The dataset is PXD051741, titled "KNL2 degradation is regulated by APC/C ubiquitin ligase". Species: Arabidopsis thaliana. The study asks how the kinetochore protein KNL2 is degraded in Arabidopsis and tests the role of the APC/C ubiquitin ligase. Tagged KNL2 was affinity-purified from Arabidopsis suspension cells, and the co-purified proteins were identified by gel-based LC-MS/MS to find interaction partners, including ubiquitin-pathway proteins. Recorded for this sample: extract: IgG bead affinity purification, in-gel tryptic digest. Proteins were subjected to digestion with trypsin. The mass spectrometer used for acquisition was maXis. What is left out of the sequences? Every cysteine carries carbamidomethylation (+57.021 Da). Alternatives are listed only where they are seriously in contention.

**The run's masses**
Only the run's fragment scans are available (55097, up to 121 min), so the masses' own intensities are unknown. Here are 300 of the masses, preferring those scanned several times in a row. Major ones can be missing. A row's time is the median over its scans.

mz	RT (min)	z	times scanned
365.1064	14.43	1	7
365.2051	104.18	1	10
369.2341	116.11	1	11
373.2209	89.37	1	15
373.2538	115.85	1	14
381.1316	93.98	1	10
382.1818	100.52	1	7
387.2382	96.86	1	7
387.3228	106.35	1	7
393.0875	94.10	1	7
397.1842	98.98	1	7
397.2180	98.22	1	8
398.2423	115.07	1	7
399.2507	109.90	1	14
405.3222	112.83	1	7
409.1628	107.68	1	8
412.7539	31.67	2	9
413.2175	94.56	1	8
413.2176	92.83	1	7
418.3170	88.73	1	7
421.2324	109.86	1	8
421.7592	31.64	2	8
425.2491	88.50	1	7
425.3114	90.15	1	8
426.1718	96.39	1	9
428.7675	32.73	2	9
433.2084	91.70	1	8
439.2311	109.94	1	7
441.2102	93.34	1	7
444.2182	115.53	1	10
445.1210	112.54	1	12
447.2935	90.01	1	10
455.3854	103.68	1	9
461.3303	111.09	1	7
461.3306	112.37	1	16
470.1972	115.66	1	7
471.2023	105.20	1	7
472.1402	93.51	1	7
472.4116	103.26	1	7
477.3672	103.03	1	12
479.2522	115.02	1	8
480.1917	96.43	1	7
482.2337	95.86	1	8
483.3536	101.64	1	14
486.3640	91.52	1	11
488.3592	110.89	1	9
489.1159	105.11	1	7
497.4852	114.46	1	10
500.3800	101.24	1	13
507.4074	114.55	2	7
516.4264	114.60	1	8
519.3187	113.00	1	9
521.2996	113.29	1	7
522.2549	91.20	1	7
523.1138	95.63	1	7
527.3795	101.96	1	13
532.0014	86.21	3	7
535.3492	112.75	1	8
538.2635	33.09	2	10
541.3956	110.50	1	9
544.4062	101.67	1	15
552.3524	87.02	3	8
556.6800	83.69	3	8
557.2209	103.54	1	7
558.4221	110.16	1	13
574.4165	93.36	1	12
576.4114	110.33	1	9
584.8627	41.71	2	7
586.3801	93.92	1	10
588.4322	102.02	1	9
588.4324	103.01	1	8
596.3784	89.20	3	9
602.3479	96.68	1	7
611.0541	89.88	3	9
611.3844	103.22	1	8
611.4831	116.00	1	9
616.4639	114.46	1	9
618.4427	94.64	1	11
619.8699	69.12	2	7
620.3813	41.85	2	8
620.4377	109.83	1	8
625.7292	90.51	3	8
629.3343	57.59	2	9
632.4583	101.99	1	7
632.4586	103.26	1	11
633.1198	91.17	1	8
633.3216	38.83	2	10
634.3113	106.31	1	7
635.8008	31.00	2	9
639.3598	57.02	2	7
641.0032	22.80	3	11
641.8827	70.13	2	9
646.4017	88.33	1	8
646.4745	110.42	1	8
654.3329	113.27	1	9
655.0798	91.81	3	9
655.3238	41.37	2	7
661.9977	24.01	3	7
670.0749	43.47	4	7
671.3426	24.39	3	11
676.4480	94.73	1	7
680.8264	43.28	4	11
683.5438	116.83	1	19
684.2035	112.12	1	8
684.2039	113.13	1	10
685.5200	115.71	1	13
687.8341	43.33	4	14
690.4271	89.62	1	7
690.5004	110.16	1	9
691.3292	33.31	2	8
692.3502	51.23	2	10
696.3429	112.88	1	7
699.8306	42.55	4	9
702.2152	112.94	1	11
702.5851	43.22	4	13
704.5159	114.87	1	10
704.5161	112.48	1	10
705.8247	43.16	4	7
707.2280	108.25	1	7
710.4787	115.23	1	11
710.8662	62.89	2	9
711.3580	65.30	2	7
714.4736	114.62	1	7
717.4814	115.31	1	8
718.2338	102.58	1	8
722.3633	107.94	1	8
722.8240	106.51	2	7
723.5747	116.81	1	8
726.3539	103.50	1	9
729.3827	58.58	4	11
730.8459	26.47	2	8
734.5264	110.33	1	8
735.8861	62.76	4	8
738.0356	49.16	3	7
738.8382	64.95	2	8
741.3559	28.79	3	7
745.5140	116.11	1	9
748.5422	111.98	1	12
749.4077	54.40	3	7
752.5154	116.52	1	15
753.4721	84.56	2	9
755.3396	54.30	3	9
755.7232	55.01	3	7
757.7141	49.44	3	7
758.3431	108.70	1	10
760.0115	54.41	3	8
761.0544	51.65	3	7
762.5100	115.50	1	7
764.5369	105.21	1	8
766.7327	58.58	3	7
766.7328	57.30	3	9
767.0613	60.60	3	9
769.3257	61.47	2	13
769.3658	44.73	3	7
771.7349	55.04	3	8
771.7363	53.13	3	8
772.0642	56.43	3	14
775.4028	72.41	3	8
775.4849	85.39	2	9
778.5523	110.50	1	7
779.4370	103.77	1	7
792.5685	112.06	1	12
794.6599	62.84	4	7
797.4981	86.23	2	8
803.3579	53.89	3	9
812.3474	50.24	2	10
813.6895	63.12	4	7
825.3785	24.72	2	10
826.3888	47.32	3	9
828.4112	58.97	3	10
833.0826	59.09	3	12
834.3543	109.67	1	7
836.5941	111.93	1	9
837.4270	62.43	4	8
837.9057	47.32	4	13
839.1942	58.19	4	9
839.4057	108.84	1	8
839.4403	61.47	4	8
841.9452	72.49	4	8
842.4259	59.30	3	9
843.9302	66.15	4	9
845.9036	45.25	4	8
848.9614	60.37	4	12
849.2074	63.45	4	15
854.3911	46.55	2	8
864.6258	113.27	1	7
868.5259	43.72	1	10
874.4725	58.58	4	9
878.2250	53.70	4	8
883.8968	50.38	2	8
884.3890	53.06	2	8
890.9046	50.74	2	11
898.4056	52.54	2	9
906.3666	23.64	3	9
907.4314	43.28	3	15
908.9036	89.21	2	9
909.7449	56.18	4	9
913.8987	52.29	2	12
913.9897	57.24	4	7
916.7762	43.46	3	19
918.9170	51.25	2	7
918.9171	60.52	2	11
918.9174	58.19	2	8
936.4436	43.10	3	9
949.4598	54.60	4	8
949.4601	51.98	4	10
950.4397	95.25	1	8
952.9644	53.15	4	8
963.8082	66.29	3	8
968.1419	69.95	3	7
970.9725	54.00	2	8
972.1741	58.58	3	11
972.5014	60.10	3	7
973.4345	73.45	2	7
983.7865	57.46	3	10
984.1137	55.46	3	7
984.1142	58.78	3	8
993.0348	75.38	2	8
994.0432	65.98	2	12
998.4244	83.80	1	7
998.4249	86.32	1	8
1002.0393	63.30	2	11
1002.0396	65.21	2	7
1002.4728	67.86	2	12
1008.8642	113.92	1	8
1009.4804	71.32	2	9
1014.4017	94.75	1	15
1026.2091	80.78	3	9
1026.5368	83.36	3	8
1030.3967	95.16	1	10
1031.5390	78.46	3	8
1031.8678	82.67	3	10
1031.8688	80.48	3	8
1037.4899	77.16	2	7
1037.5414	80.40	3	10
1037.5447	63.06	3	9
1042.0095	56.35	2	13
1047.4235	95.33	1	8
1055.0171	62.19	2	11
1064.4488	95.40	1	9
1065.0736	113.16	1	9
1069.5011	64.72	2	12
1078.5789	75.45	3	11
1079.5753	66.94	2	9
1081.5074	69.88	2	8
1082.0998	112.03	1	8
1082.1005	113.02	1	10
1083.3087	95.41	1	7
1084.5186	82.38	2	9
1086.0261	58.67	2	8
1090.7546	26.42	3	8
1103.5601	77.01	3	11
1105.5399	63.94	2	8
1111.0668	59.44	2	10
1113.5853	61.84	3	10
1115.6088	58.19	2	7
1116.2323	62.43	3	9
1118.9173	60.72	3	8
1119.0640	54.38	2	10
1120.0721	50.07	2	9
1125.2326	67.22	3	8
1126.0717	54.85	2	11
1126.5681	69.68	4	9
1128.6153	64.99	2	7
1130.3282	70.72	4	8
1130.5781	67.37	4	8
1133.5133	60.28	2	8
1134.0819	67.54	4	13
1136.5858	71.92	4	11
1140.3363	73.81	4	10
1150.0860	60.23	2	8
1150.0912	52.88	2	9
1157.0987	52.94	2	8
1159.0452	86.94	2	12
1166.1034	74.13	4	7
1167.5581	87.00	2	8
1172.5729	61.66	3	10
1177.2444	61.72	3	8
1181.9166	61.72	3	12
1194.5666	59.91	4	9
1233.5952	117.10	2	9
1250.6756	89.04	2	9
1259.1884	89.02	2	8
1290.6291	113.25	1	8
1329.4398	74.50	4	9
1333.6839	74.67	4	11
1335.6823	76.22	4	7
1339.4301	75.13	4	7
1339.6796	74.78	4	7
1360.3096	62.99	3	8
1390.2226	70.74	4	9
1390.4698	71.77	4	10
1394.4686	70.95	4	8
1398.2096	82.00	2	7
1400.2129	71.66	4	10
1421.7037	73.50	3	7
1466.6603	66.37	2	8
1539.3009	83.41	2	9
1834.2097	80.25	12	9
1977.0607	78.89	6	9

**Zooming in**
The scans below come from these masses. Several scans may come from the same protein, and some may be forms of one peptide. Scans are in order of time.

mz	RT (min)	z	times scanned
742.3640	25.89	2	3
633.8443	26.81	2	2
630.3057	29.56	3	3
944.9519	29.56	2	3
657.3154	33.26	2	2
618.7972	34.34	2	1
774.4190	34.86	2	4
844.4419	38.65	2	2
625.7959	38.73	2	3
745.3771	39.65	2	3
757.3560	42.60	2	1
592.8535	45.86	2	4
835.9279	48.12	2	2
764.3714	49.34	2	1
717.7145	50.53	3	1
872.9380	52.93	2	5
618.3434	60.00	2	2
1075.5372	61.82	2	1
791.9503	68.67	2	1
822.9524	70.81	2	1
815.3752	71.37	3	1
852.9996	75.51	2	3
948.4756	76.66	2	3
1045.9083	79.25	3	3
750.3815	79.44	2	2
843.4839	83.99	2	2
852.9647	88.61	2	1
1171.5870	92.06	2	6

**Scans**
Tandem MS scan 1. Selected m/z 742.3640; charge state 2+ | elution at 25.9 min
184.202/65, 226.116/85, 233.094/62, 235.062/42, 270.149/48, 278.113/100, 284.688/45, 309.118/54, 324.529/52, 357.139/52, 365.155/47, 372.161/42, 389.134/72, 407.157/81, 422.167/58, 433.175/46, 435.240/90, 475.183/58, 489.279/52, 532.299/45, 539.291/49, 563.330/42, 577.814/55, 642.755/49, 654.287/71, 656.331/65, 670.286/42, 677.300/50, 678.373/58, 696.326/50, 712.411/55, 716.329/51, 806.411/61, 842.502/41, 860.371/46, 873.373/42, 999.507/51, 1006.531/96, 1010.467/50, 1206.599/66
Peaks accounted for:
- y3+ +PYR, 435.24
- y4+ +K, 563.33
- y6+ +EN, 806.41
- y8+ +SL, 1006.53
- y9++ +A, 539.29
- y10+ +E, 1206.60
- b2+ +YN, 278.11
- b3+ +E, 407.16
Match: YNEASLENKPYR (0.99)

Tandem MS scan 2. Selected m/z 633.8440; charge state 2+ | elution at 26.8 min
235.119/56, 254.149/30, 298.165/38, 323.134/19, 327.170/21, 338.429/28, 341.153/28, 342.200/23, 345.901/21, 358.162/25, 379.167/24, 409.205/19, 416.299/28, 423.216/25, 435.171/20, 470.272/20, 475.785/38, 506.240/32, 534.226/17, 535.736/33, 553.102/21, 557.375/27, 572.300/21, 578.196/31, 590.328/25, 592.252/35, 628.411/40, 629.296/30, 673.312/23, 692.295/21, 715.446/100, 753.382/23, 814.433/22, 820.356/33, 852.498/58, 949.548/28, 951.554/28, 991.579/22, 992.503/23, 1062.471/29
Peaks accounted for:
- y5+, 557.38
- y6+ +A, 628.41
- y7+ +S, 715.45
- y8+ +H, 852.50
- y9+ +P, 949.55
- b5-H2O+, 534.23
- b7-H2O+, 692.30
Match: ESTPHSAVVALR (0.90)

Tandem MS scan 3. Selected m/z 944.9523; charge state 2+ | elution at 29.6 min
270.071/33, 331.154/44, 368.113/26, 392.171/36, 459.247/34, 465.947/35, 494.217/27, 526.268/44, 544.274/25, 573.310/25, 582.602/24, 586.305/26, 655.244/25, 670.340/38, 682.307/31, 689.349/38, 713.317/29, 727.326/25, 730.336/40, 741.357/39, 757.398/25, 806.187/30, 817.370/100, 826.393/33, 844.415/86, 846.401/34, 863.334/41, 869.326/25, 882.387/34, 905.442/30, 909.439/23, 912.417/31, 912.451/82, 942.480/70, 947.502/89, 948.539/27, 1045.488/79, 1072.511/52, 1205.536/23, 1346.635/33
Peaks accounted for:
- y3+ +HFR, 459.25
- y6+ +PM[Oxidation]N, 817.37
- y8+ +VE, 1045.49
- y12++, 730.34
- b5+, 544.27
- b8+ +SNV, 844.42
- b10+ +VE, 1072.51
- b5-H2O+, 526.27
- b7-H2O+, 727.33
- b8-H2O+, 826.39
Match: TLQSNSNVVEPM[Oxidation]NHFR (0.90)

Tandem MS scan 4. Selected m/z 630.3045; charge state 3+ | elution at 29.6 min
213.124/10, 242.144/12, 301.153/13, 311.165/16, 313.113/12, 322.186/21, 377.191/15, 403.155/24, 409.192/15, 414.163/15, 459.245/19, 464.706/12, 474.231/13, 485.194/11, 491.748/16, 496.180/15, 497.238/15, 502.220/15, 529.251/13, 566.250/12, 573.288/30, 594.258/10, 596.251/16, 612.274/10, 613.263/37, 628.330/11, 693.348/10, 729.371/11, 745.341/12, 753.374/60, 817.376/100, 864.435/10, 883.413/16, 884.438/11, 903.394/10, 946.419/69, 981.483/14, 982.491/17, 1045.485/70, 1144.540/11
The same neutral mass as scan 3, at another charge and at about the same time. The peaks in common include that scan's y3+, y6+ and y8+.
Peaks accounted for:
- y2+ +FR, 322.19
- y3+ +H, 459.25
- y4+ +N, 573.29
- y6+ +PM[Oxidation], 817.38
- y6++, 409.19
- y7+ +E, 946.42
- y8+ +V, 1045.49
- y9+ +V, 1144.54
- b7+, 745.34
- y6-CH4SO+, 753.37
- y6-CH4SO++, 377.19
- y7-H2O++, 464.71
- y8-CH4SO+, 981.48
- int SNSN, 403.16
- y8-CH4SO+ isotope, 982.49
Match: TLQSNSNVVEPM[Oxidation]NHFR (0.90)

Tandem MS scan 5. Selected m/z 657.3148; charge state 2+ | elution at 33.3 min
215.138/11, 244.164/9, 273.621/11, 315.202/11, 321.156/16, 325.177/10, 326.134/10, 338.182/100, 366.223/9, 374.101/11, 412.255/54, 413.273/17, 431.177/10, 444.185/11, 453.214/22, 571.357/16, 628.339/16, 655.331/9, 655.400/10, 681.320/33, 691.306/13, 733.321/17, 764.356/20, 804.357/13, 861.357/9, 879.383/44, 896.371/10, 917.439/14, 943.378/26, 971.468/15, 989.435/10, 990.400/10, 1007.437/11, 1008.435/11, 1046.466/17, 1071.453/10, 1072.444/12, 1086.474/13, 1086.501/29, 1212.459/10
Peaks accounted for:
- y2+ +PK, 244.16
- y3+ +A, 315.20
- y4+ +P, 412.26
- y9+, 971.47
- y10+ +D, 1086.50
- b3-NH3+, 326.13
Match: NIDDSDLEPAPK (0.90)

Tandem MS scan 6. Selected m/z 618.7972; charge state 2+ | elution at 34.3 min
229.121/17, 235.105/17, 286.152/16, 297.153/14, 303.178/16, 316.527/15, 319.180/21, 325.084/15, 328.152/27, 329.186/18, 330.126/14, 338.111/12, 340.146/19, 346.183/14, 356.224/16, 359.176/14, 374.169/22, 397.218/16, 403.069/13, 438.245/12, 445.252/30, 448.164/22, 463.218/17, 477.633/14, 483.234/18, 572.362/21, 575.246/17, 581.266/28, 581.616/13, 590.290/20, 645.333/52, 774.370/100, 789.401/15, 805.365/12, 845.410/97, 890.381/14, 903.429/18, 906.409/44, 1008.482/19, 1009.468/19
Peaks accounted for:
- y2+ +QR, 303.18
- y4+ +AA, 445.25
- y6+ +EA, 645.33
- y7+ +E, 774.37
- y8+ +A, 845.41
- y9+ +Y, 1008.48
- b2+ +DL, 229.12
- b4+ +YA, 463.22
- y2-NH3+, 286.15
- b3-H2O+, 374.17
Match: DLYAEEAAAQR (0.99)

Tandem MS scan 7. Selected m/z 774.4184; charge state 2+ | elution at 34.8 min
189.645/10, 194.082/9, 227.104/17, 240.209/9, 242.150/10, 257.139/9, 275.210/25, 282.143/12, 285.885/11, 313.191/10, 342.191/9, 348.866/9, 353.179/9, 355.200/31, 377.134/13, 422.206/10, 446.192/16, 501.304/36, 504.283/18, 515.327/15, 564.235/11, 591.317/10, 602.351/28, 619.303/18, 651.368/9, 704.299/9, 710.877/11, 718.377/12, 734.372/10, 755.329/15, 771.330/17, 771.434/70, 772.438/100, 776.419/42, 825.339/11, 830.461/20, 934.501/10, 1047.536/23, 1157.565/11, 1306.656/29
Peaks accounted for:
- y2+ +KK, 275.21
- y4+ +PE, 501.30
- y5+ +T, 602.35
- y7+ +EV, 830.46
- y11+, 1306.66
- b4+, 504.28
- b5+ +D, 619.30
- b6+ +V, 718.38
- b9+ +EVT, 1047.54
- a5+, 591.32
- int PEK, 355.20
Match: KIDFDVEVTPEKK (0.99)

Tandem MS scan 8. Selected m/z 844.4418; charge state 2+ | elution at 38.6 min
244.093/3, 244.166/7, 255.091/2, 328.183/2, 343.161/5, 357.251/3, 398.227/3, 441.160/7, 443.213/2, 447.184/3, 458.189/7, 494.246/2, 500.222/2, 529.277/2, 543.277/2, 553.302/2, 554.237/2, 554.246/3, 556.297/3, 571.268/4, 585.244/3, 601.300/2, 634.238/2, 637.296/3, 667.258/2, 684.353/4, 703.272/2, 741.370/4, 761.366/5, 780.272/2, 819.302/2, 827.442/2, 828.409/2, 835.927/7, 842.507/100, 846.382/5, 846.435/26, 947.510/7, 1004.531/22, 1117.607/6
Peaks accounted for:
- y2+ +PK, 244.17
- y3+ +L, 357.25
- y8+, 947.51
- y9+ +G, 1004.53
- y10+ +L, 1117.61
- b2+ +QD, 244.09
- b3+ +V, 343.16
- b4+ +D, 458.19
- b5+ +L, 571.27
- b6+ +L, 684.35
- b7+ +G, 741.37
- y9-NH3++, 494.25
- b4-NH3+, 441.16
- b5-NH3+, 554.25
- a5+, 543.28
- parent-NH3++, 835.93
- int DVDL, 443.21
Match: QDVDLLGPNNQHLPK (0.99)

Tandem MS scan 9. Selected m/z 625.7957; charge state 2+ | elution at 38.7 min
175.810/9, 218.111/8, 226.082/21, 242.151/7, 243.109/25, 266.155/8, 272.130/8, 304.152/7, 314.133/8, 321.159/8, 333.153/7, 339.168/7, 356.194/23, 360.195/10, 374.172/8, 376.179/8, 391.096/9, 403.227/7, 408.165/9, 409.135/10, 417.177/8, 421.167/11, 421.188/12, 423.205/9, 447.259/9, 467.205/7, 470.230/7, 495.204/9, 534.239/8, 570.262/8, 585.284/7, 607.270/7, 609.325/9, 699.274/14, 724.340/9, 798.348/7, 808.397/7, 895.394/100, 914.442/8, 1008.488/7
Peaks accounted for:
- y3+ +MDR, 421.19
- y5+ +YD, 699.27
- y6+ +V, 798.35
- y7+ +P, 895.39
- y8+ +I, 1008.49
- b2+ +NQ, 243.11
- b3+ +I, 356.19
- b2-NH3+, 226.08
- b3-NH3+, 339.17
- int QI, 242.15
- int PVY, 360.20
Match: NQIPVYDMDR (0.99)

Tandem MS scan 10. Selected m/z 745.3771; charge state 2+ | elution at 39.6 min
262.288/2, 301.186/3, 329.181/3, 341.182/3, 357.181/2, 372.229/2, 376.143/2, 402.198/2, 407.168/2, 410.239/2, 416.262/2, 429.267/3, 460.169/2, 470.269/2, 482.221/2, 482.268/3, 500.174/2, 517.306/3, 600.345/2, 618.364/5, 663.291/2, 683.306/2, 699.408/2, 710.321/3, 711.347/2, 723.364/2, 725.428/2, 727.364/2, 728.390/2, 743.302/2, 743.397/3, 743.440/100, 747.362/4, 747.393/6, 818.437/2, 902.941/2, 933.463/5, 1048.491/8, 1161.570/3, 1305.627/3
Peaks accounted for:
- y4+, 416.26
- y5+ +T, 517.31
- y6+ +T, 618.36
- y7+ +E, 747.39
- y8+ +A, 818.44
- y9+ +D, 933.46
- y10+ +D, 1048.49
- y11+ +L, 1161.57
- y13+ +SG, 1305.63
- b4+, 329.18
- y6-H2O+, 600.35
- a4+, 301.19
Match: LASGLDDAETTGLAR (0.99)

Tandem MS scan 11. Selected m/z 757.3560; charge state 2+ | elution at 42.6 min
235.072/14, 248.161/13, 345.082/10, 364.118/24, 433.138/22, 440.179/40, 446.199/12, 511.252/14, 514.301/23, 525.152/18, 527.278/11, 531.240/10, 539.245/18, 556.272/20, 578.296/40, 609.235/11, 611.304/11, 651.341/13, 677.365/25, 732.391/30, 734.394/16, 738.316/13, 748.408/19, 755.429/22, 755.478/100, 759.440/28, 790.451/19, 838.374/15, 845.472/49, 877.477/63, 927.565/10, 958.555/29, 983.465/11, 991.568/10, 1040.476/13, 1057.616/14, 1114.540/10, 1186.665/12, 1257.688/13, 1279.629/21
Peaks accounted for:
- y6+, 578.30
- y7+ +V, 677.37
- y8+ +L, 790.45
- y9+ +S, 877.48
- y12+ +ECI, 1279.63
- b2+ +SM[Oxidation], 235.07
- b3+ +E, 364.12
- y6-CH4SO+, 514.30
Match: SM[Oxidation]ECISLVGM[Oxidation]AVGK (0.90)
Likely also present: QQAEVILADGQLTK/2 at m/z 757.41, with y2+ 248.16, b5+ 556.27, y7+ 732.39, y8+ 845.47, y9+ 958.56, y11+ 1186.67

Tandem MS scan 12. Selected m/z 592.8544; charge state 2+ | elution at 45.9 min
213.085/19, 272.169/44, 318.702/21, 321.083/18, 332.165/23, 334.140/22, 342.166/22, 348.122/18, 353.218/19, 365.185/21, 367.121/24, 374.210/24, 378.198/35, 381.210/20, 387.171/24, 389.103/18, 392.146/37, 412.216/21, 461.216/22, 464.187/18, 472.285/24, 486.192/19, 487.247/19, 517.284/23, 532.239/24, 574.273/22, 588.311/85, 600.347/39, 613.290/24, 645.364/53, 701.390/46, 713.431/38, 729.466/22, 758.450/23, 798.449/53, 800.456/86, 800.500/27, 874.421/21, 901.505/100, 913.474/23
Peaks accounted for:
- y2+ +PR, 272.17
- y5+ +QSL, 600.35
- y8+ +TSL, 901.51
- b5+, 472.29
- b7+ +LQ, 713.43
- b8+ +S, 800.46
Match: VALTSLQSLPR (0.99)

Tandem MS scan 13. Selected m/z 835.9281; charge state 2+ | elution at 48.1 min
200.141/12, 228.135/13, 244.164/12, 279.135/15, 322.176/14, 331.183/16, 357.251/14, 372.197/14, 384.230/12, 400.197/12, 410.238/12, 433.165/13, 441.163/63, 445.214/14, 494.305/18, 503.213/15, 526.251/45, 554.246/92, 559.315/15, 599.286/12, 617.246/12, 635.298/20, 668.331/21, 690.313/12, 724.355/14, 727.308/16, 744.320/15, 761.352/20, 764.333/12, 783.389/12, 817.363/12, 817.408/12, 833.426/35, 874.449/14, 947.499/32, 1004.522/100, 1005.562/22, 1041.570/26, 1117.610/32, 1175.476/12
Compared with scan 8, the neutral mass is about 17.03 Da lighter. The peaks in common include that scan's y2+, y3+, y8+, y9+ and y10+. Shifted by that mass: that scan's b4+ to 441.16, b5+ to 554.25, b7+ to 724.36.
Peaks accounted for:
- y2+ +PK, 244.16
- y3+ +L, 357.25
- y4+ +H, 494.31
- y8+, 947.50
- y9+ +G, 1004.52
- y10+ +L, 1117.61
- y10++, 559.32
- b4+, 441.16
- b5+ +L, 554.25
- b7+ +LG, 724.36
- y7-NH3+, 833.43
- a5+, 526.25
Match: [Gln->pyro-Glu]-QDVDLLGPNNQHLPK (0.99)

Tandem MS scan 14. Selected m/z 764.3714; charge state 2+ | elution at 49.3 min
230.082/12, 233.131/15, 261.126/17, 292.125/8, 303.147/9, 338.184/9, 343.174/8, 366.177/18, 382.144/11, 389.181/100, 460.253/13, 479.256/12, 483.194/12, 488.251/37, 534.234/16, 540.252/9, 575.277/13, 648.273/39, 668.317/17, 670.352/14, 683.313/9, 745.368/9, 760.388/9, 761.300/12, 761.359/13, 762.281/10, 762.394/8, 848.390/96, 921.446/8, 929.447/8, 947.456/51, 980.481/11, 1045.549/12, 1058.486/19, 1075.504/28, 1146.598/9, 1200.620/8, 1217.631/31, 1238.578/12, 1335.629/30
Peaks accounted for:
- y9+, 1045.55
- y10+ +T, 1146.60
- y11+ +A, 1217.63
- b3+ +YM[Oxidation]A, 382.14
- b4+ +T, 483.19
- y11-NH3+, 1200.62
Match: YM[Oxidation]ATSDLLNELNK (0.90)

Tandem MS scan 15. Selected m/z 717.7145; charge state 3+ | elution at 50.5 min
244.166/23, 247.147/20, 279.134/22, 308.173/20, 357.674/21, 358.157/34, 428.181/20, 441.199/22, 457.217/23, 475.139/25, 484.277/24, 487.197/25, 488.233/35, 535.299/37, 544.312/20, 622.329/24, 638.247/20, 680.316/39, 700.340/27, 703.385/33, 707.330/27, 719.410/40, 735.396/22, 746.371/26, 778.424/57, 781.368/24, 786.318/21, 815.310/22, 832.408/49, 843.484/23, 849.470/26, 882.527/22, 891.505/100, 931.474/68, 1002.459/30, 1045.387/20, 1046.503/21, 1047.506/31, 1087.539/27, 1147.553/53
Peaks accounted for:
- y8+, 832.41
- y9+ +V, 931.47
- y10+ +D, 1046.50
- y11+ +T, 1147.55
- b3+ +AHV, 308.17
- b6+ +AGV, 535.30
- b7+ +S, 622.33
- b9+ +VG, 778.42
- b10+ +L, 891.51
- b8-H2O+, 703.39
- b12-H2O++, 544.31
Match: AHVAGVSVGLITDVDPSSGEIK (0.90)

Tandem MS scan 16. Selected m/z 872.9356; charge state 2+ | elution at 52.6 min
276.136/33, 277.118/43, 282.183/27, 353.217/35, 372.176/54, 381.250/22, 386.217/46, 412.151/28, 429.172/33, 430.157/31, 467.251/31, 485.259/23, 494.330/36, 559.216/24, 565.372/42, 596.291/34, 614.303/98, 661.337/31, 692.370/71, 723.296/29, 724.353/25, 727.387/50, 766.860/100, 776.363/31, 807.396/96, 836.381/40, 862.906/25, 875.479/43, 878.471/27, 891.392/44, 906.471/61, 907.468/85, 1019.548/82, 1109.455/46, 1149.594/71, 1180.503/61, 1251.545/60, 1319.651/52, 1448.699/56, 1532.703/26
Peaks accounted for:
- y3+ +NPR, 386.22
- y5+ +FQ, 661.34
- y6+ +D, 776.36
- y7+ +D, 891.39
- y9+ +AM[Oxidation], 1109.46
- y10+ +A, 1180.50
- y11+ +A, 1251.55
- y14+ +PAL, 1532.70
- y14++, 766.86
- b4+, 381.25
- b5+ +L, 494.33
- b6+ +A, 565.37
- int LPA, 282.18
- int PALA, 353.22
Match: VLPALAAAM[Oxidation]DDFQNPR (0.99)

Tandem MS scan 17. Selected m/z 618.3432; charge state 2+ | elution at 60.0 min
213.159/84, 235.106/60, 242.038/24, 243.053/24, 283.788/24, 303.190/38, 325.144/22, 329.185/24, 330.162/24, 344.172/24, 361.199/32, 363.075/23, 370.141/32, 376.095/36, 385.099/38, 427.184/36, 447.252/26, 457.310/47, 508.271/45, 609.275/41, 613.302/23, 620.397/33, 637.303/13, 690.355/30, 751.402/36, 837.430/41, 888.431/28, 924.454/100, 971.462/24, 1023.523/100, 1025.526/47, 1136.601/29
Peaks accounted for:
- y2+ +WR, 361.20
- y3+ +F, 508.27
- y4+ +E, 637.30
- y6+ +SL, 837.43
- y7+ +S, 924.45
- y8+ +V, 1023.52
- y9+ +L, 1136.60
- b2+ +VL, 213.16
- y2-NH3+, 344.17
- int SLE, 330.16
Match: VLVSSLEFWR (0.99)

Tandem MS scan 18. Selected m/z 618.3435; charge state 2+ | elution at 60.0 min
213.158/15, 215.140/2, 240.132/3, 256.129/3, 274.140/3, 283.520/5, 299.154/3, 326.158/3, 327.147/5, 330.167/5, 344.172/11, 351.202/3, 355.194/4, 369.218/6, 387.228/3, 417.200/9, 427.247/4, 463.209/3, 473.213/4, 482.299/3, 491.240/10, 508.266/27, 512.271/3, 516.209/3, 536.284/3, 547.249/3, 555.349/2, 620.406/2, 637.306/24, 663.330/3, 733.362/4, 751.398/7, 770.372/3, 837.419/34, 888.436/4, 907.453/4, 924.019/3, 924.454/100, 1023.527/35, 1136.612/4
The same precursor as scan 17 and at about the same time. Shared peaks include that scan's b2+, y3+, y4+, y6+, y7+, y8+ and y9+.
Peaks accounted for:
- y3+ +FWR, 508.27
- y4+ +E, 637.31
- y6+ +SL, 837.42
- y7+ +S, 924.45
- y8+ +V, 1023.53
- y8++, 512.27
- y9+ +L, 1136.61
- b2+ +VL, 213.16
- y2-NH3+, 344.17
- y3-NH3+, 491.24
- y5-NH3+, 733.36
- int VSS-H2O, 256.13
- int VSS, 274.14
- int SLE, 330.17
- int SSLE, 417.20
Match: VLVSSLEFWR (0.99)

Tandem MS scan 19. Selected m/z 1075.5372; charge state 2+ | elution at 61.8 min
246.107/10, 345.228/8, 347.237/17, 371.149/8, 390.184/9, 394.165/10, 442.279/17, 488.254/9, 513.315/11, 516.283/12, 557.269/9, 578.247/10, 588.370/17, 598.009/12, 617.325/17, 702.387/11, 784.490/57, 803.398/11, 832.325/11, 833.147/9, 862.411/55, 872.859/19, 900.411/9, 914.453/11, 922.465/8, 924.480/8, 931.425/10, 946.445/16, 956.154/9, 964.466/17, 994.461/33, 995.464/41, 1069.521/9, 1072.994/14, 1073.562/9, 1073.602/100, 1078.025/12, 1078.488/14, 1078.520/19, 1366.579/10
Peaks accounted for:
- y5+, 588.37
- y7+ +PV, 784.49
- b5+, 578.25
- b12+, 1366.58
Match: FEVSDIEQGDM[Oxidation]VPVLQSLK (0.60)

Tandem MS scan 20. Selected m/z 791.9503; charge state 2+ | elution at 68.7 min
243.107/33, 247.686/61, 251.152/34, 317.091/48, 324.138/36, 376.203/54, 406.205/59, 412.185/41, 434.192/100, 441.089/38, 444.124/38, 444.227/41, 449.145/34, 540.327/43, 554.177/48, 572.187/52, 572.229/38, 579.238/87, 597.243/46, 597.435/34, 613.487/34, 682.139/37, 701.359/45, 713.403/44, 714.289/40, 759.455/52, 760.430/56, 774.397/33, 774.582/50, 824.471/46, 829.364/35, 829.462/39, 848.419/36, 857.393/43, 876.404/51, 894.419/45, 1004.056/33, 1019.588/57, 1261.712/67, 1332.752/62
Peaks accounted for:
- y9+, 1019.59
- y11+ +IE, 1261.71
- y12+ +A, 1332.75
- b2+ +HL, 251.15
- b7+, 824.47
Match: HLAIEFLVTLAEAR (0.90)

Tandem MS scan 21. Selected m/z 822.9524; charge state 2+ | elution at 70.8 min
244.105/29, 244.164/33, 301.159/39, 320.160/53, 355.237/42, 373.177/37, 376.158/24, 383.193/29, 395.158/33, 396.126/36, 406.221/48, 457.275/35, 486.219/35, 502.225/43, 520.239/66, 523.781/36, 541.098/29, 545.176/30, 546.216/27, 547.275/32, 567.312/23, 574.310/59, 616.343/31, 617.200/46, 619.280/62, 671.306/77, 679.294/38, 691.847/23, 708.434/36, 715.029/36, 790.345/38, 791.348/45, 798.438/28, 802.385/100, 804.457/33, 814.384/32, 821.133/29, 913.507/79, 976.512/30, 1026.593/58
Peaks accounted for:
- y2+ +PK, 244.16
- y4+ +NV, 457.28
- y9+, 913.51
- y10+ +L, 1026.59
- b3+ +GYV, 320.16
- b5+ +EA, 520.24
- b5-H2O+, 502.23
Match: GYVEAVLNSLAANVPK (0.90)

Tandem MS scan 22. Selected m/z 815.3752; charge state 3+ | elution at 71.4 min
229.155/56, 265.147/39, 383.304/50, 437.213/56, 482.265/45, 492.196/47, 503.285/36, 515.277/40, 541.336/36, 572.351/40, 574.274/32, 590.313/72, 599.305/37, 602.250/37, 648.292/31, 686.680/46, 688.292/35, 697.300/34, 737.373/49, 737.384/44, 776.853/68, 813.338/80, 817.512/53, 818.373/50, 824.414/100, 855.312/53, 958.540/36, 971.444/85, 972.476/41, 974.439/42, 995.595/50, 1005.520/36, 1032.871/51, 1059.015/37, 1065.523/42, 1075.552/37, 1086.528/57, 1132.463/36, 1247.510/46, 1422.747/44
Peaks accounted for:
- y5+, 503.29
- y6+ +S, 590.31
- y7+ +F, 737.38
- y8+ +S, 824.41
- y9+ +M[Oxidation], 971.44
- y11++ +LI, 599.31
- b5+, 602.25
- b10+, 1132.46
- b11+ +D, 1247.51
Match: DKNEDSSDLQDLIM[Oxidation]SFSGLGEK (0.90)

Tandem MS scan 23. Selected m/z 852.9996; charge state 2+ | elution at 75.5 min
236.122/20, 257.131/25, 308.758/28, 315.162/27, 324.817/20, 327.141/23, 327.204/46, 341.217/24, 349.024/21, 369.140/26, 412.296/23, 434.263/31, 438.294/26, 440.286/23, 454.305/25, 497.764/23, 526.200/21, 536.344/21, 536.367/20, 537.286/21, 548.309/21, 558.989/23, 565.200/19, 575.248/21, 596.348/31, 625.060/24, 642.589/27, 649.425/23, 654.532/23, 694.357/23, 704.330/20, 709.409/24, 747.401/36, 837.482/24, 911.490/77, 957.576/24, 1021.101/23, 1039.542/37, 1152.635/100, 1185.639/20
Peaks accounted for:
- y4+, 434.26
- y5+ +N, 548.31
- y8+ +YLS, 911.49
- y9+ +Q, 1039.54
- y10+ +L, 1152.64
- b3+ +VIN, 327.20
- b4+ +L, 440.29
- b8+, 957.58
- b5-NH3+, 536.34
- b6-NH3+, 649.43
- a4+, 412.30
- int INL, 341.22
- int INLI, 454.31
Match: VINLILQYLSNSISK (0.70) or VINLLLQYLSNSISK (0.30)

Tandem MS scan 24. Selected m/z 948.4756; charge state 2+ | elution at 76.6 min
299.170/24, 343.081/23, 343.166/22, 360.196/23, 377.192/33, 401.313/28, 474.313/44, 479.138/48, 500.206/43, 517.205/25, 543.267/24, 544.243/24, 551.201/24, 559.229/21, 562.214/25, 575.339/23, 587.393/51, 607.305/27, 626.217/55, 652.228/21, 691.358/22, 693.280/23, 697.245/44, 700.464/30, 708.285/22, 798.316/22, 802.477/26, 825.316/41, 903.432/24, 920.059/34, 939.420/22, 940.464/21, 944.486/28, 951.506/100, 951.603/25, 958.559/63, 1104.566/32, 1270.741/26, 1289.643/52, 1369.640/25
Peaks accounted for:
- y5+, 587.39
- y6+ +I, 700.46
- y8+ +EE, 958.56
- y11+ +AQI, 1270.74
- b4+, 479.14
- b5+ +F, 626.22
- b6+ +A, 697.25
- b7+ +Q, 825.32
- b5-CH4SO+, 562.21
Match: SEDM[Oxidation]FAQIEEIIISVR (0.90)

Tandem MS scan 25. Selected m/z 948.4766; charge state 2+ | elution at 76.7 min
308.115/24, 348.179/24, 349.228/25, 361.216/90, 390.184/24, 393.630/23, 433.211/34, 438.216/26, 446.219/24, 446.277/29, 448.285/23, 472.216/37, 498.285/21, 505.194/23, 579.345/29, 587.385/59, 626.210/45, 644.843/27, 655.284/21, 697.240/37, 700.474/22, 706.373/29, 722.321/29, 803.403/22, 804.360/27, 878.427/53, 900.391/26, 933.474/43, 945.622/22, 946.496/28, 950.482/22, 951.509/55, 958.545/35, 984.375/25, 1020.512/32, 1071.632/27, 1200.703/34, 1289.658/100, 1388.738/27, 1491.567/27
Same precursor as scan 24 and at about the same time. Shared peaks include scan 24's b5+, b6+, y5+, y6+ and y8+.
Peaks accounted for:
- y3+ +SVR, 361.22
- y5+ +II, 587.39
- y6+ +I, 700.47
- y8+ +EE, 958.55
- y9+ +I, 1071.63
- b5+, 626.21
- b6+ +A, 697.24
Match: SEDM[Oxidation]FAQIEEIIISVR (0.90)

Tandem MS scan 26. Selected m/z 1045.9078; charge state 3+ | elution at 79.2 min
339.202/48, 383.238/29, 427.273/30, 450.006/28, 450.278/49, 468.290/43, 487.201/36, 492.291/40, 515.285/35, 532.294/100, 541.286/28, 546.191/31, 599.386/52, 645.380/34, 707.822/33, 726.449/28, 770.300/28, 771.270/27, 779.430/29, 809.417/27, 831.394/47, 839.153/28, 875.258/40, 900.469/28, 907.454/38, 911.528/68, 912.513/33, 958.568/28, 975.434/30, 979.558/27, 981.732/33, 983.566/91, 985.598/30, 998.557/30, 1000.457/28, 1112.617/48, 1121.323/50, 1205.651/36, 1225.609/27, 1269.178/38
Peaks accounted for:
- y4+, 532.29
- y5+ +L, 645.38
- y8+ +PQL, 983.57
- y8++, 492.29
- y9+ +E, 1112.62
- y15++, 912.51
- y22++, 1269.18
- b6+, 599.39
- b5-H2O+, 468.29
- int PQL, 339.20
Match: AISTILESISSLPHLYGQIEPQLLPIM[Oxidation]R (0.60)

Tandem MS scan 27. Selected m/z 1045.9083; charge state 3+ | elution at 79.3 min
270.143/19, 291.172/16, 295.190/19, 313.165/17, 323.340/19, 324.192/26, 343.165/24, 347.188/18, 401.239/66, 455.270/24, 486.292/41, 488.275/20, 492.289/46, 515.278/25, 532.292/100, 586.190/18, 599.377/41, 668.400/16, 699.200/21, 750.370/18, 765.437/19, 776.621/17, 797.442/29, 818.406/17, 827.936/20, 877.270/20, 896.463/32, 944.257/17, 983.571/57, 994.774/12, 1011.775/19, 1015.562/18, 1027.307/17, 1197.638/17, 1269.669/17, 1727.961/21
Peaks accounted for:
- y4+, 532.29
- y8+, 983.57
- y8++, 492.29
- b5+, 486.29
- b6+ +L, 599.38
- b10+, 1015.56
- b8-H2O+, 797.44
- int ISSL, 401.24
Match: AISTILESISSLPHLYGQIEPQLLPIM[Oxidation]R (0.60)

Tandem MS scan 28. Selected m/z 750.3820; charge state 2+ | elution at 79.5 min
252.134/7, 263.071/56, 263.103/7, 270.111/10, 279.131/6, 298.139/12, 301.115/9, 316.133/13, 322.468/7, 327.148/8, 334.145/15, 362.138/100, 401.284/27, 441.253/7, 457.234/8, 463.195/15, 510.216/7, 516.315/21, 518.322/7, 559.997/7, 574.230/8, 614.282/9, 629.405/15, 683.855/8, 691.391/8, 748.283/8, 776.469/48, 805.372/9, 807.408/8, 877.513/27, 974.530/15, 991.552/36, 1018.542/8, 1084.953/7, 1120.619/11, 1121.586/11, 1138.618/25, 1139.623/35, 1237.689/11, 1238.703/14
Peaks accounted for:
- y3+ +LLR, 401.28
- y4+ +D, 516.32
- y5+ +I, 629.41
- y6+ +F, 776.47
- y7+ +T, 877.51
- y8+ +N, 991.55
- y9+ +F, 1138.62
- y10+ +V, 1237.69
- b2+ +M[Oxidation]D, 263.07
- b3+ +V, 362.14
- y8-NH3+, 974.53
- y9-H2O+, 1120.62
- y9-NH3+, 1121.59
- b3-CH4SO+, 298.14
- a3+, 334.15
- y9+ isotope, 1139.62
- y10+ isotope, 1238.70
Match: M[Oxidation]DVFNTFIDLLR (0.99)

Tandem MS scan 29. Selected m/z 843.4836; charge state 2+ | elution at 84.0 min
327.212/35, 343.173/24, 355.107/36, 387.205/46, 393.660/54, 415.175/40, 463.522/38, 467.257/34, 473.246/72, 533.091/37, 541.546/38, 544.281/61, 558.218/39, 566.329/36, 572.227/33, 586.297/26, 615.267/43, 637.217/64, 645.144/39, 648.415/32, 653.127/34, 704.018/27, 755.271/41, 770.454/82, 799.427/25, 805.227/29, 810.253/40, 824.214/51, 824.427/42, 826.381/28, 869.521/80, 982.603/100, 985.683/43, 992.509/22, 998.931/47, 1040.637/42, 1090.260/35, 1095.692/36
Peaks accounted for:
- y5+, 473.25
- y6+ +A, 544.28
- y8+ +LL, 770.45
- y9+ +V, 869.52
- y10+ +L, 982.60
- y11+ +L, 1095.69
- b8-H2O+, 799.43
Match: ASLDGFLLVLLAGGPSR (0.90)

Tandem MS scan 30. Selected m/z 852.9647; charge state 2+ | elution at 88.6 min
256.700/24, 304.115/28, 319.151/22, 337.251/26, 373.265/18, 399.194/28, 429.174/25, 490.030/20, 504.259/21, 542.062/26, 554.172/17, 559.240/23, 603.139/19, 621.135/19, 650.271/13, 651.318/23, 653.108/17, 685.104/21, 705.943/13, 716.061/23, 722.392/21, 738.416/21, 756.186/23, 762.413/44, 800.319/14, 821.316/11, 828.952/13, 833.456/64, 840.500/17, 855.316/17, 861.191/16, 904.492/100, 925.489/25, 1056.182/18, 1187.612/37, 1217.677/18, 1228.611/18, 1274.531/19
Peaks accounted for:
- y6+, 762.41
- y7+ +A, 833.46
- y8+ +A, 904.49
- y11+ +SLL, 1217.68
- b3+ +SDT, 304.12
- b4-H2O+, 399.19
- b10-H2O+, 925.49
Match: SDTIASLLAALM[Oxidation]EVVR (0.90)

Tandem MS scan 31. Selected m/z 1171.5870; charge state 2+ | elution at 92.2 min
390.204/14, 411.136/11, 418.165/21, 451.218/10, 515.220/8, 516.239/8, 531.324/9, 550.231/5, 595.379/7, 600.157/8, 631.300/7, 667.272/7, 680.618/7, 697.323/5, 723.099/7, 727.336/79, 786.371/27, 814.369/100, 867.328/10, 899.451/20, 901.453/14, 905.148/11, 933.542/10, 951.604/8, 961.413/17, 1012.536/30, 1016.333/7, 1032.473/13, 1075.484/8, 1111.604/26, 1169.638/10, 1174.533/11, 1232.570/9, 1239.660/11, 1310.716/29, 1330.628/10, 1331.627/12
Peaks accounted for:
- y4+, 516.24
- y6+ +PN, 727.34
- y7+ +S, 814.37
- y9+ +AF, 1032.47
- y11+ +AA, 1174.53
- y13+ +VG, 1330.63
- b3+ +[Acetyl]-M[Oxidation]DL, 418.17
- b4+ +P, 515.22
- b7+ +SLA, 786.37
- b8+ +L, 899.45
- b9+ +I, 1012.54
- b10+ +V, 1111.60
- b12+ +GA, 1239.66
- b13+ +A, 1310.72
- b4-CH4SO+, 451.22
- b6-H2O+, 697.32
- int PSLALI, 595.38
- y13+ isotope, 1331.63
Match: [Acetyl]-M[Oxidation]DLPSLALIVGAAAFSPNPDER (0.99)

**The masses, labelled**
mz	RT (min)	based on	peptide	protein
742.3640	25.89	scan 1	YNEASLENKPYR	At3g59020
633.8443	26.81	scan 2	ESTPHSAVVALR	SEC5A
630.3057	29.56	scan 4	TLQSNSNVVEPM[Oxidation]NHFR	KNL2
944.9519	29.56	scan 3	TLQSNSNVVEPM[Oxidation]NHFR	KNL2
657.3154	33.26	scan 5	NIDDSDLEPAPK	At3g59020
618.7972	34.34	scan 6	DLYAEEAAAQR	XPO1
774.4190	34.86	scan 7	KIDFDVEVTPEKK	KNL2
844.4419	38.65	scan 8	QDVDLLGPNNQHLPK	Emb2734 (A0A178UQ41)
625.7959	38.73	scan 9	NQIPVYDMDR	KNL2
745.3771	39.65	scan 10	LASGLDDAETTGLAR	ILP1 (A0A178UKR0)
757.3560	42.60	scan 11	SM[Oxidation]ECISLVGM[Oxidation]AVGK	Emb2734 (A0A178UQ41)
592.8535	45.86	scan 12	VALTSLQSLPR	SEC5A
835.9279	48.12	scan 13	[Gln->pyro-Glu]-QDVDLLGPNNQHLPK	Emb2734 (A0A178UQ41)
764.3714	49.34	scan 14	YM[Oxidation]ATSDLLNELNK	CAND1
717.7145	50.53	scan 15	AHVAGVSVGLITDVDPSSGEIK	PNP2
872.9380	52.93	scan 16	VLPALAAAM[Oxidation]DDFQNPR	Emb2734 (A0A178UQ41)
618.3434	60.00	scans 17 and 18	VLVSSLEFWR	KNL2
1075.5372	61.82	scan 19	FEVSDIEQGDM[Oxidation]VPVLQSLK (uncertain)	KIN14J, if the peptide is right
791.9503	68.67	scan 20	HLAIEFLVTLAEAR	Emb2734 (A0A178UQ41)
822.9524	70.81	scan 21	GYVEAVLNSLAANVPK	DRP2A (or a close relative)
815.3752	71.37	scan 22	DKNEDSSDLQDLIM[Oxidation]SFSGLGEK	SEC5A
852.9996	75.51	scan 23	VINLILQYLSNSISK (I or L uncertain)	At3g59020 (or a close relative)
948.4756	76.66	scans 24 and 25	SEDM[Oxidation]FAQIEEIIISVR	SEC5A
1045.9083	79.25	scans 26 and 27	AISTILESISSLPHLYGQIEPQLLPIM[Oxidation]R (uncertain)	At3g59020, if the peptide is right
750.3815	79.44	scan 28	M[Oxidation]DVFNTFIDLLR	CAND1
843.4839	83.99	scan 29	ASLDGFLLVLLAGGPSR	Uncharacterized protein At2g25800 (O82317)
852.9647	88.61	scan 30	SDTIASLLAALM[Oxidation]EVVR	TASH3
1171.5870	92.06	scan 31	[Acetyl]-M[Oxidation]DLPSLALIVGAAAFSPNPDER	At3g59020

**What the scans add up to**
- Scans 1, 5, 23 and 31: 4 peptides of Importin beta-like SAD2 homolog (At3g59020, F4J738). These scans cover residues 1-22, 318-332, 420-431 and 737-748 of its 1030 residues. 1 of the peptides could also come from a close relative. Scans 26 and 27 may belong here too.
- Scans 2, 12, 22, 24 and 25: 4 peptides of Exocyst complex component SEC5A (SEC5A, Q8S3U9). These scans cover residues 173-183, 630-641, 719-734 and 823-844 of its 1090 residues.
- Scans 3, 4, 7, 9, 17 and 18: 4 peptides of Kinetochore-associated protein KNL-2 homolog (KNL2, F4KCE9). These scans cover residues 478-493, 511-523 and 547-566 of its 598 residues.
- Scans 8, 11, 13, 16 and 20: 4 peptides of Emb2734 (AXX17_At5g19740, A0A178UQ41). These scans cover residues 293-306, 462-477, 569-582 and 1042-1056 of its 1116 residues.
- Scans 14 and 28: 2 peptides of Cullin-associated NEDD8-dissociated protein 1 (CAND1, Q8L5Y6). These scans cover residues 24-36 and 389-400 of its 1219 residues.